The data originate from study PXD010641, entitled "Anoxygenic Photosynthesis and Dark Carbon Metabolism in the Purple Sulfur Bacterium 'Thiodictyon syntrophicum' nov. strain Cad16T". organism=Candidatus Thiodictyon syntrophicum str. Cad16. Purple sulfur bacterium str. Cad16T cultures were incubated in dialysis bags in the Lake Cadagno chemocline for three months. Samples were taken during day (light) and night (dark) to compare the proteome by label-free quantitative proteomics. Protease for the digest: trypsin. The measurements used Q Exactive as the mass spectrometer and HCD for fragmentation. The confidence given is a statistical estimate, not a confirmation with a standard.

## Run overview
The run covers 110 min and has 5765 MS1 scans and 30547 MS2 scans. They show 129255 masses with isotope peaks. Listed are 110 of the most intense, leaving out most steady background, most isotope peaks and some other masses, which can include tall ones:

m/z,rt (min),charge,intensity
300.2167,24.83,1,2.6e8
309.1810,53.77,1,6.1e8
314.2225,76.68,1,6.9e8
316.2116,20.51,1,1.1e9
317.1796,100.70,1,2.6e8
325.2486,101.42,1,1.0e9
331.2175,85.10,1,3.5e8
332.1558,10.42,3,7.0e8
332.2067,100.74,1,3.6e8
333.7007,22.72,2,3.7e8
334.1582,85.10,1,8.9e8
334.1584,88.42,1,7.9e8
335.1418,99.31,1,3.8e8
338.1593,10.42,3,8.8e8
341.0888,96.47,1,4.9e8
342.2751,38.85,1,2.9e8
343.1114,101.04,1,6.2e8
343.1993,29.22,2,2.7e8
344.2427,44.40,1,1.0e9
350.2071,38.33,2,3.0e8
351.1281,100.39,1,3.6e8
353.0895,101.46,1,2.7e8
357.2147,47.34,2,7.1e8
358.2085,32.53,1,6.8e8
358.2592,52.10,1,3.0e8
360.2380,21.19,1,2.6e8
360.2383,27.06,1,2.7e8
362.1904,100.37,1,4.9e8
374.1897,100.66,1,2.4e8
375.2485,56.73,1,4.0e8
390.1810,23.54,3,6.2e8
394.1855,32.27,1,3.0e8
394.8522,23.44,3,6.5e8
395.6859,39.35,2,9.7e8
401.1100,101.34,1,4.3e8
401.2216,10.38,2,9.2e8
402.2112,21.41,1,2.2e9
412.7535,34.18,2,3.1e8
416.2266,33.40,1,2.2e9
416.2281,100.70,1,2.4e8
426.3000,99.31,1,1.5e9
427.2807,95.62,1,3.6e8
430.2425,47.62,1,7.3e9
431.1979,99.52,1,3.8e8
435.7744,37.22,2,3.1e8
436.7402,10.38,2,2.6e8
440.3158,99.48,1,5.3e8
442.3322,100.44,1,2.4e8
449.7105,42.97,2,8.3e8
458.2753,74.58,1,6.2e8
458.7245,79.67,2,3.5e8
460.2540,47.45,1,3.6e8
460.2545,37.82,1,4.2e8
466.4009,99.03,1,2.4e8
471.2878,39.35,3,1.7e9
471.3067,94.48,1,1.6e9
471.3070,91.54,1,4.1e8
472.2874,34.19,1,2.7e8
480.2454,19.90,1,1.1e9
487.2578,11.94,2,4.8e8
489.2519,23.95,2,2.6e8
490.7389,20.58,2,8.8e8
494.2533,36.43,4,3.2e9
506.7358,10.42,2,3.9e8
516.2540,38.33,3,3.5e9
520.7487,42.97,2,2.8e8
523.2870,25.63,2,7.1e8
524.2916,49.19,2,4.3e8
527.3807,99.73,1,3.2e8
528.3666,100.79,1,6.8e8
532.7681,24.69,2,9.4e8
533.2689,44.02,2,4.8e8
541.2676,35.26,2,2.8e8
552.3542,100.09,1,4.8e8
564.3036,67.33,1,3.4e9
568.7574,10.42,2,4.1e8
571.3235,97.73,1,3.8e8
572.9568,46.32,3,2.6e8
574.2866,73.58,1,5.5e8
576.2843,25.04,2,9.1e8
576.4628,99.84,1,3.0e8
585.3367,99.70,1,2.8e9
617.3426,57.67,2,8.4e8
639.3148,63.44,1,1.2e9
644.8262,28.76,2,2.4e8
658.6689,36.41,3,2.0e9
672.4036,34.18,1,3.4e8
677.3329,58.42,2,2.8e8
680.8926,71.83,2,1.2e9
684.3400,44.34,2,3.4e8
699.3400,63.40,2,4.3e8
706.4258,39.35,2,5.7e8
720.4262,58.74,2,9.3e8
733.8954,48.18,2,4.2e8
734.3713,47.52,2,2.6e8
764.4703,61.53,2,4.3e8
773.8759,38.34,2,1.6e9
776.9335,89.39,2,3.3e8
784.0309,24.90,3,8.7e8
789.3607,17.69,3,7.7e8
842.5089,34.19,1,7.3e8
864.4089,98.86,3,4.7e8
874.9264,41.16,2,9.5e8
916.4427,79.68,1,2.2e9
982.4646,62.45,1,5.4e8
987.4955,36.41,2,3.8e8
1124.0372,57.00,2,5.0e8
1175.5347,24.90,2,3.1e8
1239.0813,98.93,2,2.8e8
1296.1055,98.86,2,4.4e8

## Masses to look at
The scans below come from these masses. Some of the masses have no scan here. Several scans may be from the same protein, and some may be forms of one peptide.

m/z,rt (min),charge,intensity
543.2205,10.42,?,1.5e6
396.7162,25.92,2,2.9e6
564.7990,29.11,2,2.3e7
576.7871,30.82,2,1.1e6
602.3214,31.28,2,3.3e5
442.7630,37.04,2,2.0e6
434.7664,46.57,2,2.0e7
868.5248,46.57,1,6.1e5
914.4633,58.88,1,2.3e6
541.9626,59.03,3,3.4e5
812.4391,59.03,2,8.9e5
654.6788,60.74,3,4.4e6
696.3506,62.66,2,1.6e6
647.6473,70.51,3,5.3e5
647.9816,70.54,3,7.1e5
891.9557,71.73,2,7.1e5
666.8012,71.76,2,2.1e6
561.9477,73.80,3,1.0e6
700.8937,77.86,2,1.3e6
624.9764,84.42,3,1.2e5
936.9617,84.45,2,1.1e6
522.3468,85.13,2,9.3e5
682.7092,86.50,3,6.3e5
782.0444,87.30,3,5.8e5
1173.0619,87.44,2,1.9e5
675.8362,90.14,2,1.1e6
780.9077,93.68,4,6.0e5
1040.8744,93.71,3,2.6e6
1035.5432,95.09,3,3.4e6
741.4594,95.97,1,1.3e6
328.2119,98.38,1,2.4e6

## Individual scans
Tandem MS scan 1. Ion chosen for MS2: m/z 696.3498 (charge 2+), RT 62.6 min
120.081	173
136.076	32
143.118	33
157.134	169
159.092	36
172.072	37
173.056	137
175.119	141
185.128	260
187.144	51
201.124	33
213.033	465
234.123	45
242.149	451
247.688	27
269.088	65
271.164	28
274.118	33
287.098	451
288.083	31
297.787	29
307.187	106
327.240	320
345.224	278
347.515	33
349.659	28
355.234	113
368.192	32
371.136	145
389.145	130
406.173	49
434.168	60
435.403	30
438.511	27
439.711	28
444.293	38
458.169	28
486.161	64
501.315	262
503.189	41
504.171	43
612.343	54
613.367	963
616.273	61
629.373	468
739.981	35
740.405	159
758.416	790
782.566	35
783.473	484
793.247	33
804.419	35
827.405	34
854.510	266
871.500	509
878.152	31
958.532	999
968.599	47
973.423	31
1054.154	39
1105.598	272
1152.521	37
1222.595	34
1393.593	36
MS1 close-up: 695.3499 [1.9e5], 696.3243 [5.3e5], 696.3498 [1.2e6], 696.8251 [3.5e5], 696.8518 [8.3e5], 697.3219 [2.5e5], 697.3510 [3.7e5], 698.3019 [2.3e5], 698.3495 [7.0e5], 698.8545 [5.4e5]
Top hit: DGNFSIEQGVGIR 99%
From: Metalloprotease TldD (THSYN_02765, A0A2K8U4L0, Candidatus Thiodictyon)
Fragment matches: 175.119 -> y1 | 345.224 -> y3 | 444.293 -> y4 | 501.315 -> y5 | 629.373 -> y6 | 758.416 -> y7 | 871.500 -> y8 | 958.532 -> y9 | 1105.598 -> y10 | 173.056 -> b2 | 287.098 -> b3 | 434.168 -> b4 | 612.343 -> y6-NH3 | 740.405 -> y7-H2O | 269.088 -> b3-H2O | 503.189 -> b5-H2O | 504.171 -> b5-NH3 | 616.273 -> b6-H2O | 406.173 -> a4 | 172.072 -> int GN | 201.124 -> int SI | 120.081 -> Imm-F

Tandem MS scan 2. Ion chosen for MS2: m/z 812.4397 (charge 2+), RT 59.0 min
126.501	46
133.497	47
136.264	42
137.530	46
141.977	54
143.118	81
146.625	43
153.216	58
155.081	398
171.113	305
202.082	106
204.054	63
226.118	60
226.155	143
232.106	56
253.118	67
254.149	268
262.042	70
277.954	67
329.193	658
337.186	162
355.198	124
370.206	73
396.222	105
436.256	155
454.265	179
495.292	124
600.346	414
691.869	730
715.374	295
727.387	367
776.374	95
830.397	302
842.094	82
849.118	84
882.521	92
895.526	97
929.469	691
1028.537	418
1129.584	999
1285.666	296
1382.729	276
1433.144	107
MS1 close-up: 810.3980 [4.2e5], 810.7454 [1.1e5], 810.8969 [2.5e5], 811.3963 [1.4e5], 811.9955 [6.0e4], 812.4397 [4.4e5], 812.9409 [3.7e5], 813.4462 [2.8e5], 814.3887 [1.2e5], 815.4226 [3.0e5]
Top hit: VAAPGVTVVDDGTLPGR 99%
From: Metalloprotease TldD (THSYN_02765, A0A2K8U4L0, Candidatus Thiodictyon)
Fragment matches: 329.193 -> y3 | 600.346 -> y6 | 715.374 -> y7 | 830.397 -> y8 | 929.469 -> y9 | 1028.537 -> y10 | 1129.584 -> y11 | 1285.666 -> y13 | 1382.729 -> y14 | 691.869 -> y14++ | 727.387 -> y15++ | 171.113 -> b2 | 396.222 -> b5 | 495.292 -> b6 | 143.118 -> a2 | 155.081 -> int PG | 226.118 -> int APG | 254.149 -> int PGV | 355.198 -> int PGVT | 454.265 -> int PGVTV

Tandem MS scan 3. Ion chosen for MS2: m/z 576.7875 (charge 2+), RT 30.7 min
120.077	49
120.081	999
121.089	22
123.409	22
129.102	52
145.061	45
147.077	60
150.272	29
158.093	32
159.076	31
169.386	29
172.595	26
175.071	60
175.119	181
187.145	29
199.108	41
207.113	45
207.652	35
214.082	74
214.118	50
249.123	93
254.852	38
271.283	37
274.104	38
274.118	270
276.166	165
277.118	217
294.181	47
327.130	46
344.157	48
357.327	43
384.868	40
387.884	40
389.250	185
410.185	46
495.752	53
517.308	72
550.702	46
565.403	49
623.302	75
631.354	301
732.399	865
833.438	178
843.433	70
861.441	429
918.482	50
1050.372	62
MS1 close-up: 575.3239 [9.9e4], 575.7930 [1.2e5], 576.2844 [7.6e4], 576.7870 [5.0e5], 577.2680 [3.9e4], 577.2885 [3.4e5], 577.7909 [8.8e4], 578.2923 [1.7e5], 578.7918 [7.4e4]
Top hit: GSFETNQLTR 99%
From: GTP cyclohydrolase 1 (folE, A0A2K8UCW6, Candidatus Thiodictyon)
Fragment matches: 175.119 -> y1 | 276.166 -> y2 | 389.250 -> y3 | 517.308 -> y4 | 631.354 -> y5 | 732.399 -> y6 | 861.441 -> y7 | 145.061 -> b2 | 158.093 -> y1-NH3 | 843.433 -> y7-H2O | 495.752 -> y8-H2O++ | 274.118 -> b3-H2O | 249.123 -> int FE-CO | 277.118 -> int FE | 344.157 -> int TNQ | 120.081 -> Imm-F

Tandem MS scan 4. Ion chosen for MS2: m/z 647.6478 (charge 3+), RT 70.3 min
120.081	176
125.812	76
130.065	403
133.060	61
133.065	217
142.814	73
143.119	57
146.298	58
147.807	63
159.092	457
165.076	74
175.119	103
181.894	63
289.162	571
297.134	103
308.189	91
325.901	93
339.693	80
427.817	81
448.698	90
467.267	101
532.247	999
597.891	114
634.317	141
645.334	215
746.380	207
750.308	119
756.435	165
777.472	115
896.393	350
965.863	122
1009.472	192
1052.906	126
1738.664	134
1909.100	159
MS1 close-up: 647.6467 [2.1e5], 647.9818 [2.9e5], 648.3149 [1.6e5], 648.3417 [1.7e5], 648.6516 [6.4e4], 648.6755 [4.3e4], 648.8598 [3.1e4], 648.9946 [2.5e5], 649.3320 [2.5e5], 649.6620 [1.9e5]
Top hit: FPGEHGGVDIWTLGADNR 90%
From: Type II secretion system core protein G (THSYN_02500, A0A2K8U2Y1, Candidatus Thiodictyon)
Fragment matches: 175.119 -> y1 | 289.162 -> y2 | 532.247 -> y5 | 645.334 -> y6 | 746.380 -> y7 | 896.393 -> b9 | 448.698 -> b9++ | 1009.472 -> b10 | 120.081 -> Imm-F | 159.092 -> Imm-W

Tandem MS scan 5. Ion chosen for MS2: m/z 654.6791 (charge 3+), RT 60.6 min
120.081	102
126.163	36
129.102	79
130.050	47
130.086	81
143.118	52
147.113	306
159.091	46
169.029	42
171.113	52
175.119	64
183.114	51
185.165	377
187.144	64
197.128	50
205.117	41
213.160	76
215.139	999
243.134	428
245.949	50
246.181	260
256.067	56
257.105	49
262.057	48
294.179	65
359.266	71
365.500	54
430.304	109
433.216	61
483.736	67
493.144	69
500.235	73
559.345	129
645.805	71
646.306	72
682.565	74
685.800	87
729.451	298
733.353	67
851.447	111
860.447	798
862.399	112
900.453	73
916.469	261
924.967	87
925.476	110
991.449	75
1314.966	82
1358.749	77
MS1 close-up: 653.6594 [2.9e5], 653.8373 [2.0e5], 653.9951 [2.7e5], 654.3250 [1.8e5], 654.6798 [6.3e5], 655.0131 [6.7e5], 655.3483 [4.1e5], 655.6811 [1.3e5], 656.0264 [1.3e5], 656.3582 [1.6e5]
Top hit: LETGRYPTGEEGLEALVK 99%
From: Type II secretion system core protein G (THSYN_02500, A0A2K8U2Y1, Candidatus Thiodictyon)
Fragment matches: 147.113 -> y1 | 246.181 -> y2 | 359.266 -> y3 | 430.304 -> y4 | 559.345 -> y5 | 729.451 -> y7 | 860.447 -> y16++ | 924.967 -> y17++ | 243.134 -> b2 | 645.805 -> b12++ | 129.102 -> y1-H2O | 130.086 -> y1-NH3 | 851.447 -> y16-H2O++ | 916.469 -> y17-NH3++ | 900.453 -> b8-H2O | 215.139 -> a2 | 143.118 -> int GL-CO | 171.113 -> int GL | 185.165 -> int LV-CO | 213.160 -> int LV | 646.306 -> b12++ 13C | 925.476 -> y17++ 13C

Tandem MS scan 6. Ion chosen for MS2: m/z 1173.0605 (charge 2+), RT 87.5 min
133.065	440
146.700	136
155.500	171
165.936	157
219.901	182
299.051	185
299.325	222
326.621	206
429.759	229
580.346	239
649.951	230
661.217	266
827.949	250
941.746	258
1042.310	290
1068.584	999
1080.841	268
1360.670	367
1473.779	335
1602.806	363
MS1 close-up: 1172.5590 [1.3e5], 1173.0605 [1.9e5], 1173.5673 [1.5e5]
Top hit: TGFAYSDELEYPALAQAAEAAR via the M+1 peak 60%
From: Metalloprotease TldD (THSYN_02765, A0A2K8U4L0, Candidatus Thiodictyon), if the peptide is right
Fragment matches: 1068.584 -> y11 | 1360.670 -> y13 | 1473.779 -> y14 | 1602.806 -> y15

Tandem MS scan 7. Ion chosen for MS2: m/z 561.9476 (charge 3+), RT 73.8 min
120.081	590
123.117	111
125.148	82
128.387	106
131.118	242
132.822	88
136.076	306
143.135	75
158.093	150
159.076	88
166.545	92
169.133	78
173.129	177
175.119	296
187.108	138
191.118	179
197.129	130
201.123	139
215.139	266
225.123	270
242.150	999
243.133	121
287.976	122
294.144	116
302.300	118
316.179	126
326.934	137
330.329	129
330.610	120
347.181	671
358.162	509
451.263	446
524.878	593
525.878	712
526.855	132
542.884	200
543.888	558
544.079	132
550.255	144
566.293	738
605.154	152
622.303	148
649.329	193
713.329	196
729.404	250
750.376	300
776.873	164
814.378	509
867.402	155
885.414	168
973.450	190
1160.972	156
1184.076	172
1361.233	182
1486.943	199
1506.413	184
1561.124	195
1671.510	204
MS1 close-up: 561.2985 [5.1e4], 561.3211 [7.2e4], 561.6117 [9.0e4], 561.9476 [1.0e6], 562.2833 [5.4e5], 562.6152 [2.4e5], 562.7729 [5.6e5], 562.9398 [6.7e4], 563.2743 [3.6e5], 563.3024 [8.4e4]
Top hit: LQIEDLSATM[Oxidation]DLYR 99%
From: Type II secretion system core protein G (THSYN_02500, A0A2K8U2Y1, Candidatus Thiodictyon)
Fragment matches: 175.119 -> y1 | 451.263 -> y3 | 566.293 -> y4 | 713.329 -> y5 | 814.378 -> y6 | 885.414 -> y7 | 242.150 -> b2 | 158.093 -> y1-NH3 | 649.329 -> y5-CH4SO | 750.376 -> y6-CH4SO | 867.402 -> y7-H2O | 776.873 -> y13-H2O++ | 225.123 -> b2-NH3 | 358.162 -> int IED | 136.076 -> Imm-Y

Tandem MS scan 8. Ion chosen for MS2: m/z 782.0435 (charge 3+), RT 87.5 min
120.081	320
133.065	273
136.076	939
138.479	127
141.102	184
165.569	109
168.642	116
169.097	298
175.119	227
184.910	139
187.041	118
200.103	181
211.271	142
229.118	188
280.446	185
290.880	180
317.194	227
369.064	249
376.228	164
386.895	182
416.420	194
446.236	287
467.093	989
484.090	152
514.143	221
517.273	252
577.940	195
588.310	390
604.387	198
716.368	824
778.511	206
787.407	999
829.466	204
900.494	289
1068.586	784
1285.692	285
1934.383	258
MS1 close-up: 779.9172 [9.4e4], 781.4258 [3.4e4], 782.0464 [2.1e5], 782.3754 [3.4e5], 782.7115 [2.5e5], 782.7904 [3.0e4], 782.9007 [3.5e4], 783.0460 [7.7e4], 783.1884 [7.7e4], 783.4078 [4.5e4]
Top hit: TGFAYSDELEYPALAQAAEAAR 90%
From: Metalloprotease TldD (THSYN_02765, A0A2K8U4L0, Candidatus Thiodictyon)
Fragment matches: 175.119 -> y1 | 317.194 -> y3 | 446.236 -> y4 | 517.273 -> y5 | 588.310 -> y6 | 716.368 -> y7 | 787.407 -> y8 | 900.494 -> y9 | 1068.586 -> y11 | 141.102 -> int PA-CO | 169.097 -> int PA | 200.103 -> int AQ | 120.081 -> Imm-F | 136.076 -> Imm-Y

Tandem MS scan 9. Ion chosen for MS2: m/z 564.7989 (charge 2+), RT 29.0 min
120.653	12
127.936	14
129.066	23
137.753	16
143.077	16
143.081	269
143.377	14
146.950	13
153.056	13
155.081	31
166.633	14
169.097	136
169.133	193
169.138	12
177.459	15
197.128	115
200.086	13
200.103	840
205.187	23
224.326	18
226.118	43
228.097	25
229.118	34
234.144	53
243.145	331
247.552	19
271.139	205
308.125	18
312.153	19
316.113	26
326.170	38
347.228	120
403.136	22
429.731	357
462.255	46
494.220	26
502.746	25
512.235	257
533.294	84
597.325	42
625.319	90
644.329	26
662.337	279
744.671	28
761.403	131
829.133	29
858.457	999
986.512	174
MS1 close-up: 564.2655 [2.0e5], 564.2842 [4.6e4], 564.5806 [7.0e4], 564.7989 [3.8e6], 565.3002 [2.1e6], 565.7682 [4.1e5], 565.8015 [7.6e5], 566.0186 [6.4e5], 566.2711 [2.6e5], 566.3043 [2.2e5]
Top hit: AAGAPVEADISK 99%
From: Ubiquinol-cytochrome c reductase iron-sulfur subunit (THSYN_11680, A0A2K8U7G4, Candidatus Thiodictyon)
Fragment matches: 234.144 -> y2 | 347.228 -> y3 | 462.255 -> y4 | 533.294 -> y5 | 662.337 -> y6 | 761.403 -> y7 | 858.457 -> y8 | 429.731 -> y8++ | 986.512 -> y10 | 143.081 -> b2 | 200.103 -> b3 | 271.139 -> b4 | 644.329 -> y6-H2O | 243.145 -> a4 | 129.066 -> int AG | 169.097 -> int AP | 169.133 -> int PV-CO | 197.128 -> int PV | 226.118 -> int GAP | 229.118 -> int VE | 316.113 -> int EAD | 326.170 -> int PVE | 512.235 -> int PVEAD | 625.319 -> int PVEADI

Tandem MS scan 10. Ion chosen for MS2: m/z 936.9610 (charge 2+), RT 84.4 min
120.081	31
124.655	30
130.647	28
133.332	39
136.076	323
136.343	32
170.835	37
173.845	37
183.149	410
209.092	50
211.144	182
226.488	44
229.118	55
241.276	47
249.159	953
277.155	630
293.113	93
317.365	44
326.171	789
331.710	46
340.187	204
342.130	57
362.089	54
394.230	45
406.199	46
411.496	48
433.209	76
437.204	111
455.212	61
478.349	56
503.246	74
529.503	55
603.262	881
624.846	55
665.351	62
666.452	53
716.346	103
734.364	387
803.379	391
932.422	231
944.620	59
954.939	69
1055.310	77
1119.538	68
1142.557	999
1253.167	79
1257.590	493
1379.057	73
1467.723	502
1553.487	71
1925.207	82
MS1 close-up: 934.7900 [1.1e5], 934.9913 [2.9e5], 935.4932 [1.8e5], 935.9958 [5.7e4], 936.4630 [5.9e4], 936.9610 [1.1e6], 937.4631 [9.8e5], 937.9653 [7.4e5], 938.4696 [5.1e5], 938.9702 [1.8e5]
Top hit: LYEPIDPLESLPDEDK 99%
From: Metalloprotease TldD (THSYN_02765, A0A2K8U4L0, Candidatus Thiodictyon)
Fragment matches: 603.262 -> y5 | 716.346 -> y6 | 803.379 -> y7 | 932.422 -> y8 | 1142.557 -> y10 | 1257.590 -> y11 | 1467.723 -> y13 | 734.364 -> y13++ | 277.155 -> b2 | 406.199 -> b3 | 503.246 -> b4 | 249.159 -> a2 | 183.149 -> int PI-CO | 211.144 -> int PI | 229.118 -> int ID | 293.113 -> int YE | 326.171 -> int PID | 340.187 -> int EPI | 342.130 -> int PDE | 455.212 -> int EPID | 665.351 -> int PIDPLE | 136.076 -> Imm-Y

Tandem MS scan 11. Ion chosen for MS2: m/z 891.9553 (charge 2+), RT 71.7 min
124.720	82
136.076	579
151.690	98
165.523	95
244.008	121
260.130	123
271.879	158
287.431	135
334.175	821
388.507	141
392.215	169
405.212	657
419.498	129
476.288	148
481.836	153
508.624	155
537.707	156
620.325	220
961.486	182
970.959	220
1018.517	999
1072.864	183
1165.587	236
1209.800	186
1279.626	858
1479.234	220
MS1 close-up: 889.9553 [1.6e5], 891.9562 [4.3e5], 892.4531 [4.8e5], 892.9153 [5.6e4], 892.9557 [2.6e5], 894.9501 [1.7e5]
Top hit: GLYAVNFGGGQVDITSGK 90%
From: Metalloprotease TldD (THSYN_02765, A0A2K8U4L0, Candidatus Thiodictyon)
Fragment matches: 392.215 -> y4 | 620.325 -> y6 | 961.486 -> y10 | 1018.517 -> y11 | 1165.587 -> y12 | 1279.626 -> y13 | 334.175 -> b3 | 405.212 -> b4 | 136.076 -> Imm-Y

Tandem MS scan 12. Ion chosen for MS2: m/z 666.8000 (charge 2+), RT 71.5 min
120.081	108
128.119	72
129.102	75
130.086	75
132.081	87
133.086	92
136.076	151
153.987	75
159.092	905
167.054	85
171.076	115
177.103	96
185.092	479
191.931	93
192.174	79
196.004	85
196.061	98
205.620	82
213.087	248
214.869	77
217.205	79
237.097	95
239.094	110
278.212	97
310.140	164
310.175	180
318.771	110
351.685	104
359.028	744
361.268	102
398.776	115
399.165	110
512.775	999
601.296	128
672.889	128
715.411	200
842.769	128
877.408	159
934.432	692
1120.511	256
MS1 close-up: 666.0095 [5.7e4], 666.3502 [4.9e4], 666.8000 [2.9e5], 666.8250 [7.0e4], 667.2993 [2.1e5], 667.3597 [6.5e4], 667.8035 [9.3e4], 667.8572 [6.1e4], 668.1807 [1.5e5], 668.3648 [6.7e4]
Top hit: DPWGFEYQYK 99%
From: Type II secretion system core protein G (THSYN_02500, A0A2K8U2Y1, Candidatus Thiodictyon)
Fragment matches: 310.175 -> y2 | 601.296 -> y4 | 877.408 -> y6 | 934.432 -> y7 | 1120.511 -> y8 | 213.087 -> b2 | 399.165 -> b3 | 129.102 -> y1-H2O | 130.086 -> y1-NH3 | 185.092 -> a2 | 120.081 -> Imm-F | 136.076 -> Imm-Y | 159.092 -> Imm-W

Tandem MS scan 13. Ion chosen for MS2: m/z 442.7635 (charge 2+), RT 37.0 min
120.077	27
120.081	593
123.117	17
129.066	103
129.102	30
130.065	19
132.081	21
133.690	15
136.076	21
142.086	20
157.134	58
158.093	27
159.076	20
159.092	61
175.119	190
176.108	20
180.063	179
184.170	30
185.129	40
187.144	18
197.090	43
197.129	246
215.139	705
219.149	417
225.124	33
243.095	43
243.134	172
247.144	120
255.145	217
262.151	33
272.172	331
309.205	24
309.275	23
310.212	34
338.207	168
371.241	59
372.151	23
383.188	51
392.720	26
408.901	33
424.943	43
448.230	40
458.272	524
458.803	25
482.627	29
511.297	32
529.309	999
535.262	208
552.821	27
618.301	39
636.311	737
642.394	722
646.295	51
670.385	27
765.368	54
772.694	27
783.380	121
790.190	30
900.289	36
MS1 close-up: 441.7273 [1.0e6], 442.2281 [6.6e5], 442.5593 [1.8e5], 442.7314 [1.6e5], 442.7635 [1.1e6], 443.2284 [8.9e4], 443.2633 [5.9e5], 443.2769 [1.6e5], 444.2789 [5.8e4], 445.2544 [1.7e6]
Top hit: EIIASVPR 99%
From: Metalloprotease TldD (THSYN_02765, A0A2K8U4L0, Candidatus Thiodictyon)
Fragment matches: 175.119 -> y1 | 272.172 -> y2 | 371.241 -> y3 | 458.272 -> y4 | 529.309 -> y5 | 642.394 -> y6 | 243.134 -> b2 | 158.093 -> y1-NH3 | 255.145 -> y2-NH3 | 511.297 -> y5-H2O | 225.124 -> b2-H2O | 338.207 -> b3-H2O | 215.139 -> a2 | 157.134 -> int IA-CO | 159.076 -> int AS | 185.129 -> int IA | 197.129 -> int VP

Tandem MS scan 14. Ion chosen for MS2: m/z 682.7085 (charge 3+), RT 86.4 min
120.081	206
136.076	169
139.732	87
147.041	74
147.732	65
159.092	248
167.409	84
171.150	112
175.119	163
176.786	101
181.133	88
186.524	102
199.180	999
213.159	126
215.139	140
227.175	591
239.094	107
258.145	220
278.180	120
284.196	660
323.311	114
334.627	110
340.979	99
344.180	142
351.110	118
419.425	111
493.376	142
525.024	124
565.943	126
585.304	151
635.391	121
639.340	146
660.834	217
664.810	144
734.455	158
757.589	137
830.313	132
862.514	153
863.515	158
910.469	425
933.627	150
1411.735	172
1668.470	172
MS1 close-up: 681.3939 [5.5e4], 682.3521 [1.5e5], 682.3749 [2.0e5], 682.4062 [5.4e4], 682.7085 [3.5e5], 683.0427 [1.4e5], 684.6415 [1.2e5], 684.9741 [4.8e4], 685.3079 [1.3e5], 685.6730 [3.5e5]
Top hit: LLGLLAGSHLDAADIYFQK via the M+1 peak 80%
From: Metalloprotease TldD (THSYN_02765, A0A2K8U4L0, Candidatus Thiodictyon), if the peptide is right
Fragment matches: 585.304 -> y4 | 660.834 -> y11++ | 227.175 -> b2 | 284.196 -> b3 | 862.514 -> b9 | 258.145 -> y2-NH3 | 199.180 -> a2 | 120.081 -> Imm-F | 136.076 -> Imm-Y | 863.515 -> b9 13C

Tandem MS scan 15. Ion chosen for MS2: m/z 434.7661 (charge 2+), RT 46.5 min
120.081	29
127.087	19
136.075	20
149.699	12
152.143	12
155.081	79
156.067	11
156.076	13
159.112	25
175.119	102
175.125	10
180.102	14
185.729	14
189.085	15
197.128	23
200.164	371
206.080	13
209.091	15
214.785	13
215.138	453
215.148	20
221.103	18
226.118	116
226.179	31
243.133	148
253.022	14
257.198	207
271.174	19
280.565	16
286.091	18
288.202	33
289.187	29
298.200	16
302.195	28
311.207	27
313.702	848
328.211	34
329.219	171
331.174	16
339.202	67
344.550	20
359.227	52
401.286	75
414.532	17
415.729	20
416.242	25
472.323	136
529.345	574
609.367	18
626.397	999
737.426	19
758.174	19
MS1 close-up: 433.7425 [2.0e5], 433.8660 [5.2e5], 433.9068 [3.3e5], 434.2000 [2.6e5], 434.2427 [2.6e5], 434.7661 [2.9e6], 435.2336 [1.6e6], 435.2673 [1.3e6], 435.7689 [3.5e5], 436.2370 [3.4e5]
Top hit: LEPGALLR 99%
From: Ubiquinol-cytochrome c reductase iron-sulfur subunit (THSYN_11680, A0A2K8U7G4, Candidatus Thiodictyon)
Fragment matches: 175.119 -> y1 | 288.202 -> y2 | 401.286 -> y3 | 472.323 -> y4 | 529.345 -> y5 | 626.397 -> y6 | 313.702 -> y6++ | 243.133 -> b2 | 271.174 -> y2-NH3 | 609.367 -> y6-NH3 | 737.426 -> y7-H2O | 215.138 -> a2 | 127.087 -> int PG-CO | 155.081 -> int PG | 226.118 -> int PGA | 339.202 -> int PGAL

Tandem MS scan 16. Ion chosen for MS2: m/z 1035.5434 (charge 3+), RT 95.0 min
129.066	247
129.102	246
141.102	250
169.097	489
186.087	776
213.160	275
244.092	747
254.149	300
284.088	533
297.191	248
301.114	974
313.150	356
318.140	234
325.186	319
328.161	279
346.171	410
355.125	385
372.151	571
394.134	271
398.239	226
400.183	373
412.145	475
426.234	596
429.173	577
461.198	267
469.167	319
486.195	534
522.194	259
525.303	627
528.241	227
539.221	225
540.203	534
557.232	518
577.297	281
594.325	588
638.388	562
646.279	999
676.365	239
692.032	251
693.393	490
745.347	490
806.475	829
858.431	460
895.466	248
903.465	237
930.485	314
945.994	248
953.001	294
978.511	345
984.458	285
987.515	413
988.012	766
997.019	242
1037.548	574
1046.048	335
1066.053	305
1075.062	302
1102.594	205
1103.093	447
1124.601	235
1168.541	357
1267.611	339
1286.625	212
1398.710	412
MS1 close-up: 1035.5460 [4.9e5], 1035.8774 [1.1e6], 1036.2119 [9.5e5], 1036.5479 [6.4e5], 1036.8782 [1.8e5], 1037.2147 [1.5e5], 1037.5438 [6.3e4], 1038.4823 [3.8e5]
Top hit: GVPAPTNLVIPIHMYLNDTTVLVGQDQGAA 60%
From: Ubiquinol-cytochrome c reductase iron-sulfur subunit (THSYN_11680, A0A2K8U7G4, Candidatus Thiodictyon), if the peptide is right
Fragment matches: 346.171 -> y4 | 461.198 -> y5 | 646.279 -> y7 | 745.347 -> y8 | 858.431 -> y9 | 254.149 -> b3 | 325.186 -> b4 | 328.161 -> y4-H2O | 1066.053 -> b20-NH3++ | 129.102 -> a2 | 297.191 -> a4

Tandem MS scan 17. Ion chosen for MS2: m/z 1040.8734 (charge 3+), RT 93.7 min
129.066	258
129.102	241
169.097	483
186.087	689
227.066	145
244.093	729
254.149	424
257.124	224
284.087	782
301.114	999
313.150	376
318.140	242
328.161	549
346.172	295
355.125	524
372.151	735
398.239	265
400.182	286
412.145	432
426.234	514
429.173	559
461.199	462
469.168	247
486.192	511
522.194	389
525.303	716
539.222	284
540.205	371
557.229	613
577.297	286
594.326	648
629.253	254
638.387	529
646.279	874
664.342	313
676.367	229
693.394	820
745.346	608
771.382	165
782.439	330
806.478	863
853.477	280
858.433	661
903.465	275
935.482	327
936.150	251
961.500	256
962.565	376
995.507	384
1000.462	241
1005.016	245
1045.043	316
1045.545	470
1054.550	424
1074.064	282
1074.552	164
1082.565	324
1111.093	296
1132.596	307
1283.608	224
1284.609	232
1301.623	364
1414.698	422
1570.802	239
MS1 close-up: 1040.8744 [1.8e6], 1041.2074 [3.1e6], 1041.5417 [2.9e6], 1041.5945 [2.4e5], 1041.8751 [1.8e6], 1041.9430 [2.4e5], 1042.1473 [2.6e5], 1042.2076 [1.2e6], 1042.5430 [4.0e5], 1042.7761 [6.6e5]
Top hit: GVPAPTNLVIPIHM[Oxidation]YLNDTTVLVGQDQGAA 90%
From: Ubiquinol-cytochrome c reductase iron-sulfur subunit (THSYN_11680, A0A2K8U7G4, Candidatus Thiodictyon)
Fragment matches: 346.172 -> y4 | 461.199 -> y5 | 646.279 -> y7 | 745.346 -> y8 | 858.433 -> y9 | 254.149 -> b3 | 962.565 -> b10 | 1082.565 -> b20++ | 328.161 -> y4-H2O | 629.253 -> y7-NH3 | 129.102 -> a2

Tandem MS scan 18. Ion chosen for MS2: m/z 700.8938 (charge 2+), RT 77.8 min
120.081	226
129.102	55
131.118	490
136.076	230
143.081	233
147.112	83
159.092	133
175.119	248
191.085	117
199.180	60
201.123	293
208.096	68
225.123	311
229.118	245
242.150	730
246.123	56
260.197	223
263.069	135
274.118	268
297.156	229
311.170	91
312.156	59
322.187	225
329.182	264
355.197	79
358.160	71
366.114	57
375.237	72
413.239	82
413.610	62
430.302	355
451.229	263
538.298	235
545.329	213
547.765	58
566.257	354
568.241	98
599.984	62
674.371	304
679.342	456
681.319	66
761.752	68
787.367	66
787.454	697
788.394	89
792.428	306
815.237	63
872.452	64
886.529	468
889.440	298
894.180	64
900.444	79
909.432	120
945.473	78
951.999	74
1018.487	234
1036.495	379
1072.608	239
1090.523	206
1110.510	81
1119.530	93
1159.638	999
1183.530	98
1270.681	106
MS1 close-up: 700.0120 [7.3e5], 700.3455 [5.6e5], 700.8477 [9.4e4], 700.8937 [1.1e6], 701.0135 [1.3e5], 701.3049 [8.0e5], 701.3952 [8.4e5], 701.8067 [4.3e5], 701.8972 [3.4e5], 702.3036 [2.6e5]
Top hit: LQSWVLEDGIIK 99%
From: Metalloprotease TldD (THSYN_02765, A0A2K8U4L0, Candidatus Thiodictyon)
Fragment matches: 147.112 -> y1 | 260.197 -> y2 | 430.302 -> y4 | 545.329 -> y5 | 674.371 -> y6 | 787.454 -> y7 | 886.529 -> y8 | 1072.608 -> y9 | 1159.638 -> y10 | 242.150 -> b2 | 329.182 -> b3 | 129.102 -> y1-H2O | 1270.681 -> y11-NH3 | 225.123 -> b2-NH3 | 311.170 -> b3-H2O | 312.156 -> b3-NH3 | 246.123 -> int SW-CO | 274.118 -> int SW | 358.160 -> int LED | 159.092 -> Imm-W
Looks chimeric with: SMM[Oxidation]DELIDEFR (2+, m/z 701.30): 175.119 -> y1 | 322.187 -> y2 | 366.114 -> b3 | 451.229 -> y3 | 566.257 -> y4 | 679.342 -> y5 | 792.428 -> y6 | 1036.495 -> y8 | 1183.530 -> y9

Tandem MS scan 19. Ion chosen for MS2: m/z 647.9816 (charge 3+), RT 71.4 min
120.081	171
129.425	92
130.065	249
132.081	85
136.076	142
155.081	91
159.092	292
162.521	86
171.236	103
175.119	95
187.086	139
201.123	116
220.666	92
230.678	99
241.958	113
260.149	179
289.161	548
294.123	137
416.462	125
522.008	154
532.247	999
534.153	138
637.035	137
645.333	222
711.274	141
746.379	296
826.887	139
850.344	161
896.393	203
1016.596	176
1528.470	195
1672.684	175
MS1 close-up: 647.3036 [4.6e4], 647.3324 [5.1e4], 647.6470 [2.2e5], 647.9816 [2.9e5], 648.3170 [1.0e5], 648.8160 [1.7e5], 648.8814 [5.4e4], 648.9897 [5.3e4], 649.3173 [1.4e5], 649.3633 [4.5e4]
Top hit: FPGEHGGVDIWTLGADNR via the M+1 peak 90%
From: Type II secretion system core protein G (THSYN_02500, A0A2K8U2Y1, Candidatus Thiodictyon)
Fragment matches: 175.119 -> y1 | 289.161 -> y2 | 532.247 -> y5 | 645.333 -> y6 | 746.379 -> y7 | 896.393 -> b9 | 826.887 -> b16++ | 155.081 -> int PG | 120.081 -> Imm-F | 159.092 -> Imm-W

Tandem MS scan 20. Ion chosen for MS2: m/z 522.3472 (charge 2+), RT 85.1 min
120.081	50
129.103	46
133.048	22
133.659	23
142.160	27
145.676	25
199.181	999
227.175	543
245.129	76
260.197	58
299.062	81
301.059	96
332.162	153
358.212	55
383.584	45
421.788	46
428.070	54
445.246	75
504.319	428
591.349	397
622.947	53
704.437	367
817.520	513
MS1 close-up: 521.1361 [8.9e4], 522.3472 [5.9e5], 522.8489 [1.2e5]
Top hit: LIIISPFLK 99%
From: DNA repair protein (THSYN_09040, A0A2K8U693, Candidatus Thiodictyon)
Fragment matches: 260.197 -> y2 | 504.319 -> y4 | 591.349 -> y5 | 704.437 -> y6 | 817.520 -> y7 | 227.175 -> b2 | 129.103 -> y1-H2O | 199.181 -> a2 | 245.129 -> int PF | 332.162 -> int SPF | 358.212 -> int PFL | 445.246 -> int ISPF | 120.081 -> Imm-F

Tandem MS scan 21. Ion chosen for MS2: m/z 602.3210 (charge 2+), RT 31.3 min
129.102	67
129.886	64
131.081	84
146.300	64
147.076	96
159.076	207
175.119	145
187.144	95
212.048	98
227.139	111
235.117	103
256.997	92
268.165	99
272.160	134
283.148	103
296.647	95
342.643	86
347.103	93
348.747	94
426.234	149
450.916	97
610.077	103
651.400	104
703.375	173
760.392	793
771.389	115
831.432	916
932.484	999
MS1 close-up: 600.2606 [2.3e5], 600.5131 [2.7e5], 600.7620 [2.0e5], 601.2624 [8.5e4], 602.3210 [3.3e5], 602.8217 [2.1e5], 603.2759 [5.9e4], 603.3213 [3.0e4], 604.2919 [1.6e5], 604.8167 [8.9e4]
Top hit: SALTAGNETLAR 99%
From: Phage shock protein A (THSYN_09170, A0A2K8U6S3, Candidatus Thiodictyon)
Fragment matches: 175.119 -> y1 | 703.375 -> y6 | 760.392 -> y7 | 831.432 -> y8 | 932.484 -> y9 | 159.076 -> b2 | 272.160 -> b3 | 426.234 -> b5-H2O | 131.081 -> a2

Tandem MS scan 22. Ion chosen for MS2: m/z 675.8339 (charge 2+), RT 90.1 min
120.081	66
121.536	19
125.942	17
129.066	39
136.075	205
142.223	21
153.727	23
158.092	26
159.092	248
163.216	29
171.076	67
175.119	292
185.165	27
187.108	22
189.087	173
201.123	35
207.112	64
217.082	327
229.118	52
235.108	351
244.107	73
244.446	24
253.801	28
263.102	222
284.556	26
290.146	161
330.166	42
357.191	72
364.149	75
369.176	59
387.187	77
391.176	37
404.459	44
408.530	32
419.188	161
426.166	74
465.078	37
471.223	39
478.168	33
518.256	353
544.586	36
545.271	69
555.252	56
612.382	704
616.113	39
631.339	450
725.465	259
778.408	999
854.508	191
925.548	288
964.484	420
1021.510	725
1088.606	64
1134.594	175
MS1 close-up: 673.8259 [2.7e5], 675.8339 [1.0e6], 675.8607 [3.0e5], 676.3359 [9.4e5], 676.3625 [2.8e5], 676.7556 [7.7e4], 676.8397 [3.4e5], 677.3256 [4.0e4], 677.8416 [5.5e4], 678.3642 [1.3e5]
Top hit: TDLGWFLVEDR 90%
From: Metalloprotease TldD (THSYN_02765, A0A2K8U4L0, Candidatus Thiodictyon)
Fragment matches: 175.119 -> y1 | 290.146 -> y2 | 419.188 -> y3 | 518.256 -> y4 | 631.339 -> y5 | 778.408 -> y6 | 964.484 -> y7 | 1021.510 -> y8 | 1134.594 -> y9 | 217.082 -> b2 | 330.166 -> b3 | 387.187 -> b4 | 158.092 -> y1-NH3 | 369.176 -> b4-H2O | 555.252 -> b5-H2O | 189.087 -> a2 | 201.123 -> int DL-CO | 229.118 -> int DL | 244.107 -> int GW | 357.191 -> int LGW | 391.176 -> int GWF | 120.081 -> Imm-F | 159.092 -> Imm-W

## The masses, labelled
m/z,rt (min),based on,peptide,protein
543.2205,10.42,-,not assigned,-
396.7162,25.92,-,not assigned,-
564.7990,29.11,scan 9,AAGAPVEADISK,Ubiquinol-cytochrome c reductase iron-sulfur subunit (A0A2K8U7G4)
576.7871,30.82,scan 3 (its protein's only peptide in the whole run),GSFETNQLTR,folE (rests on one peptide)
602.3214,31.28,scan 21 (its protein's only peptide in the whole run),SALTAGNETLAR,Phage shock protein A (A0A2K8U6S3) (rests on one peptide)
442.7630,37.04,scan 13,EIIASVPR,Metalloprotease TldD (A0A2K8U4L0)
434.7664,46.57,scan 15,LEPGALLR,Ubiquinol-cytochrome c reductase iron-sulfur subunit (A0A2K8U7G4)
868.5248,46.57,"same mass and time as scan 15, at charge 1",LEPGALLR,Ubiquinol-cytochrome c reductase iron-sulfur subunit (A0A2K8U7G4)
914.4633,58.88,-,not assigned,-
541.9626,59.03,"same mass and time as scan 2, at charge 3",VAAPGVTVVDDGTLPGR,Metalloprotease TldD (A0A2K8U4L0)
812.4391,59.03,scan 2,VAAPGVTVVDDGTLPGR,Metalloprotease TldD (A0A2K8U4L0)
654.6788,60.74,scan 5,LETGRYPTGEEGLEALVK,Type II secretion system core protein G (A0A2K8U2Y1)
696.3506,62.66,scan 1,DGNFSIEQGVGIR,Metalloprotease TldD (A0A2K8U4L0)
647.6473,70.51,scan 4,FPGEHGGVDIWTLGADNR,Type II secretion system core protein G (A0A2K8U2Y1)
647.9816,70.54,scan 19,FPGEHGGVDIWTLGADNR via the M+1 peak,Type II secretion system core protein G (A0A2K8U2Y1)
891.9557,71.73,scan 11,GLYAVNFGGGQVDITSGK,Metalloprotease TldD (A0A2K8U4L0)
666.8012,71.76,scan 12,DPWGFEYQYK,Type II secretion system core protein G (A0A2K8U2Y1)
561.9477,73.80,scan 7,LQIEDLSATM[Oxidation]DLYR,Type II secretion system core protein G (A0A2K8U2Y1)
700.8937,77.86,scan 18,LQSWVLEDGIIK,Metalloprotease TldD (A0A2K8U4L0)
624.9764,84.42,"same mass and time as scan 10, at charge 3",LYEPIDPLESLPDEDK,Metalloprotease TldD (A0A2K8U4L0)
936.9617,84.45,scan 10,LYEPIDPLESLPDEDK,Metalloprotease TldD (A0A2K8U4L0)
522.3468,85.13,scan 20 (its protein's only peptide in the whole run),LIIISPFLK,DNA repair protein (A0A2K8U693) (rests on one peptide)
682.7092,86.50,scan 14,LLGLLAGSHLDAADIYFQK via the M+1 peak (uncertain),"Metalloprotease TldD (A0A2K8U4L0), if the peptide is right"
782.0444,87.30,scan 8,TGFAYSDELEYPALAQAAEAAR,Metalloprotease TldD (A0A2K8U4L0)
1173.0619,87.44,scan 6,TGFAYSDELEYPALAQAAEAAR via the M+1 peak (uncertain),"Metalloprotease TldD (A0A2K8U4L0), if the peptide is right"
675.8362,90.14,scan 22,TDLGWFLVEDR,Metalloprotease TldD (A0A2K8U4L0)
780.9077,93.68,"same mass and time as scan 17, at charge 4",GVPAPTNLVIPIHM[Oxidation]YLNDTTVLVGQDQGAA,Ubiquinol-cytochrome c reductase iron-sulfur subunit (A0A2K8U7G4)
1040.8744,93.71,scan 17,GVPAPTNLVIPIHM[Oxidation]YLNDTTVLVGQDQGAA,Ubiquinol-cytochrome c reductase iron-sulfur subunit (A0A2K8U7G4)
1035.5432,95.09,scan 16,GVPAPTNLVIPIHMYLNDTTVLVGQDQGAA (uncertain),"Ubiquinol-cytochrome c reductase iron-sulfur subunit (A0A2K8U7G4), if the peptide is right"
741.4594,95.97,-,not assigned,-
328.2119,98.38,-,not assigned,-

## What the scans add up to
- Scans 1, 2, 8, 10, 11, 13, 18 and 22: 8 peptides of Metalloprotease TldD (THSYN_02765, A0A2K8U4L0, Candidatus Thiodictyon). These scans cover residues 47-71, 78-99, 121-136, 210-220, 287-303 and 375-400 of its 481 residues. Scans 6 and 14 may belong here too.
- Scans 4, 5, 7, 12 and 19: 4 peptides of Type II secretion system core protein G (THSYN_02500, A0A2K8U2Y1, Candidatus Thiodictyon). These scans cover residues 49-80 and 101-128 of its 142 residues.
- Scans 9, 15 and 17: 3 peptides of Ubiquinol-cytochrome c reductase iron-sulfur subunit (THSYN_11680, A0A2K8U7G4, Candidatus Thiodictyon). These scans cover residues 45-64 and 168-197 of its 197 residues. Scan 16 may belong here too.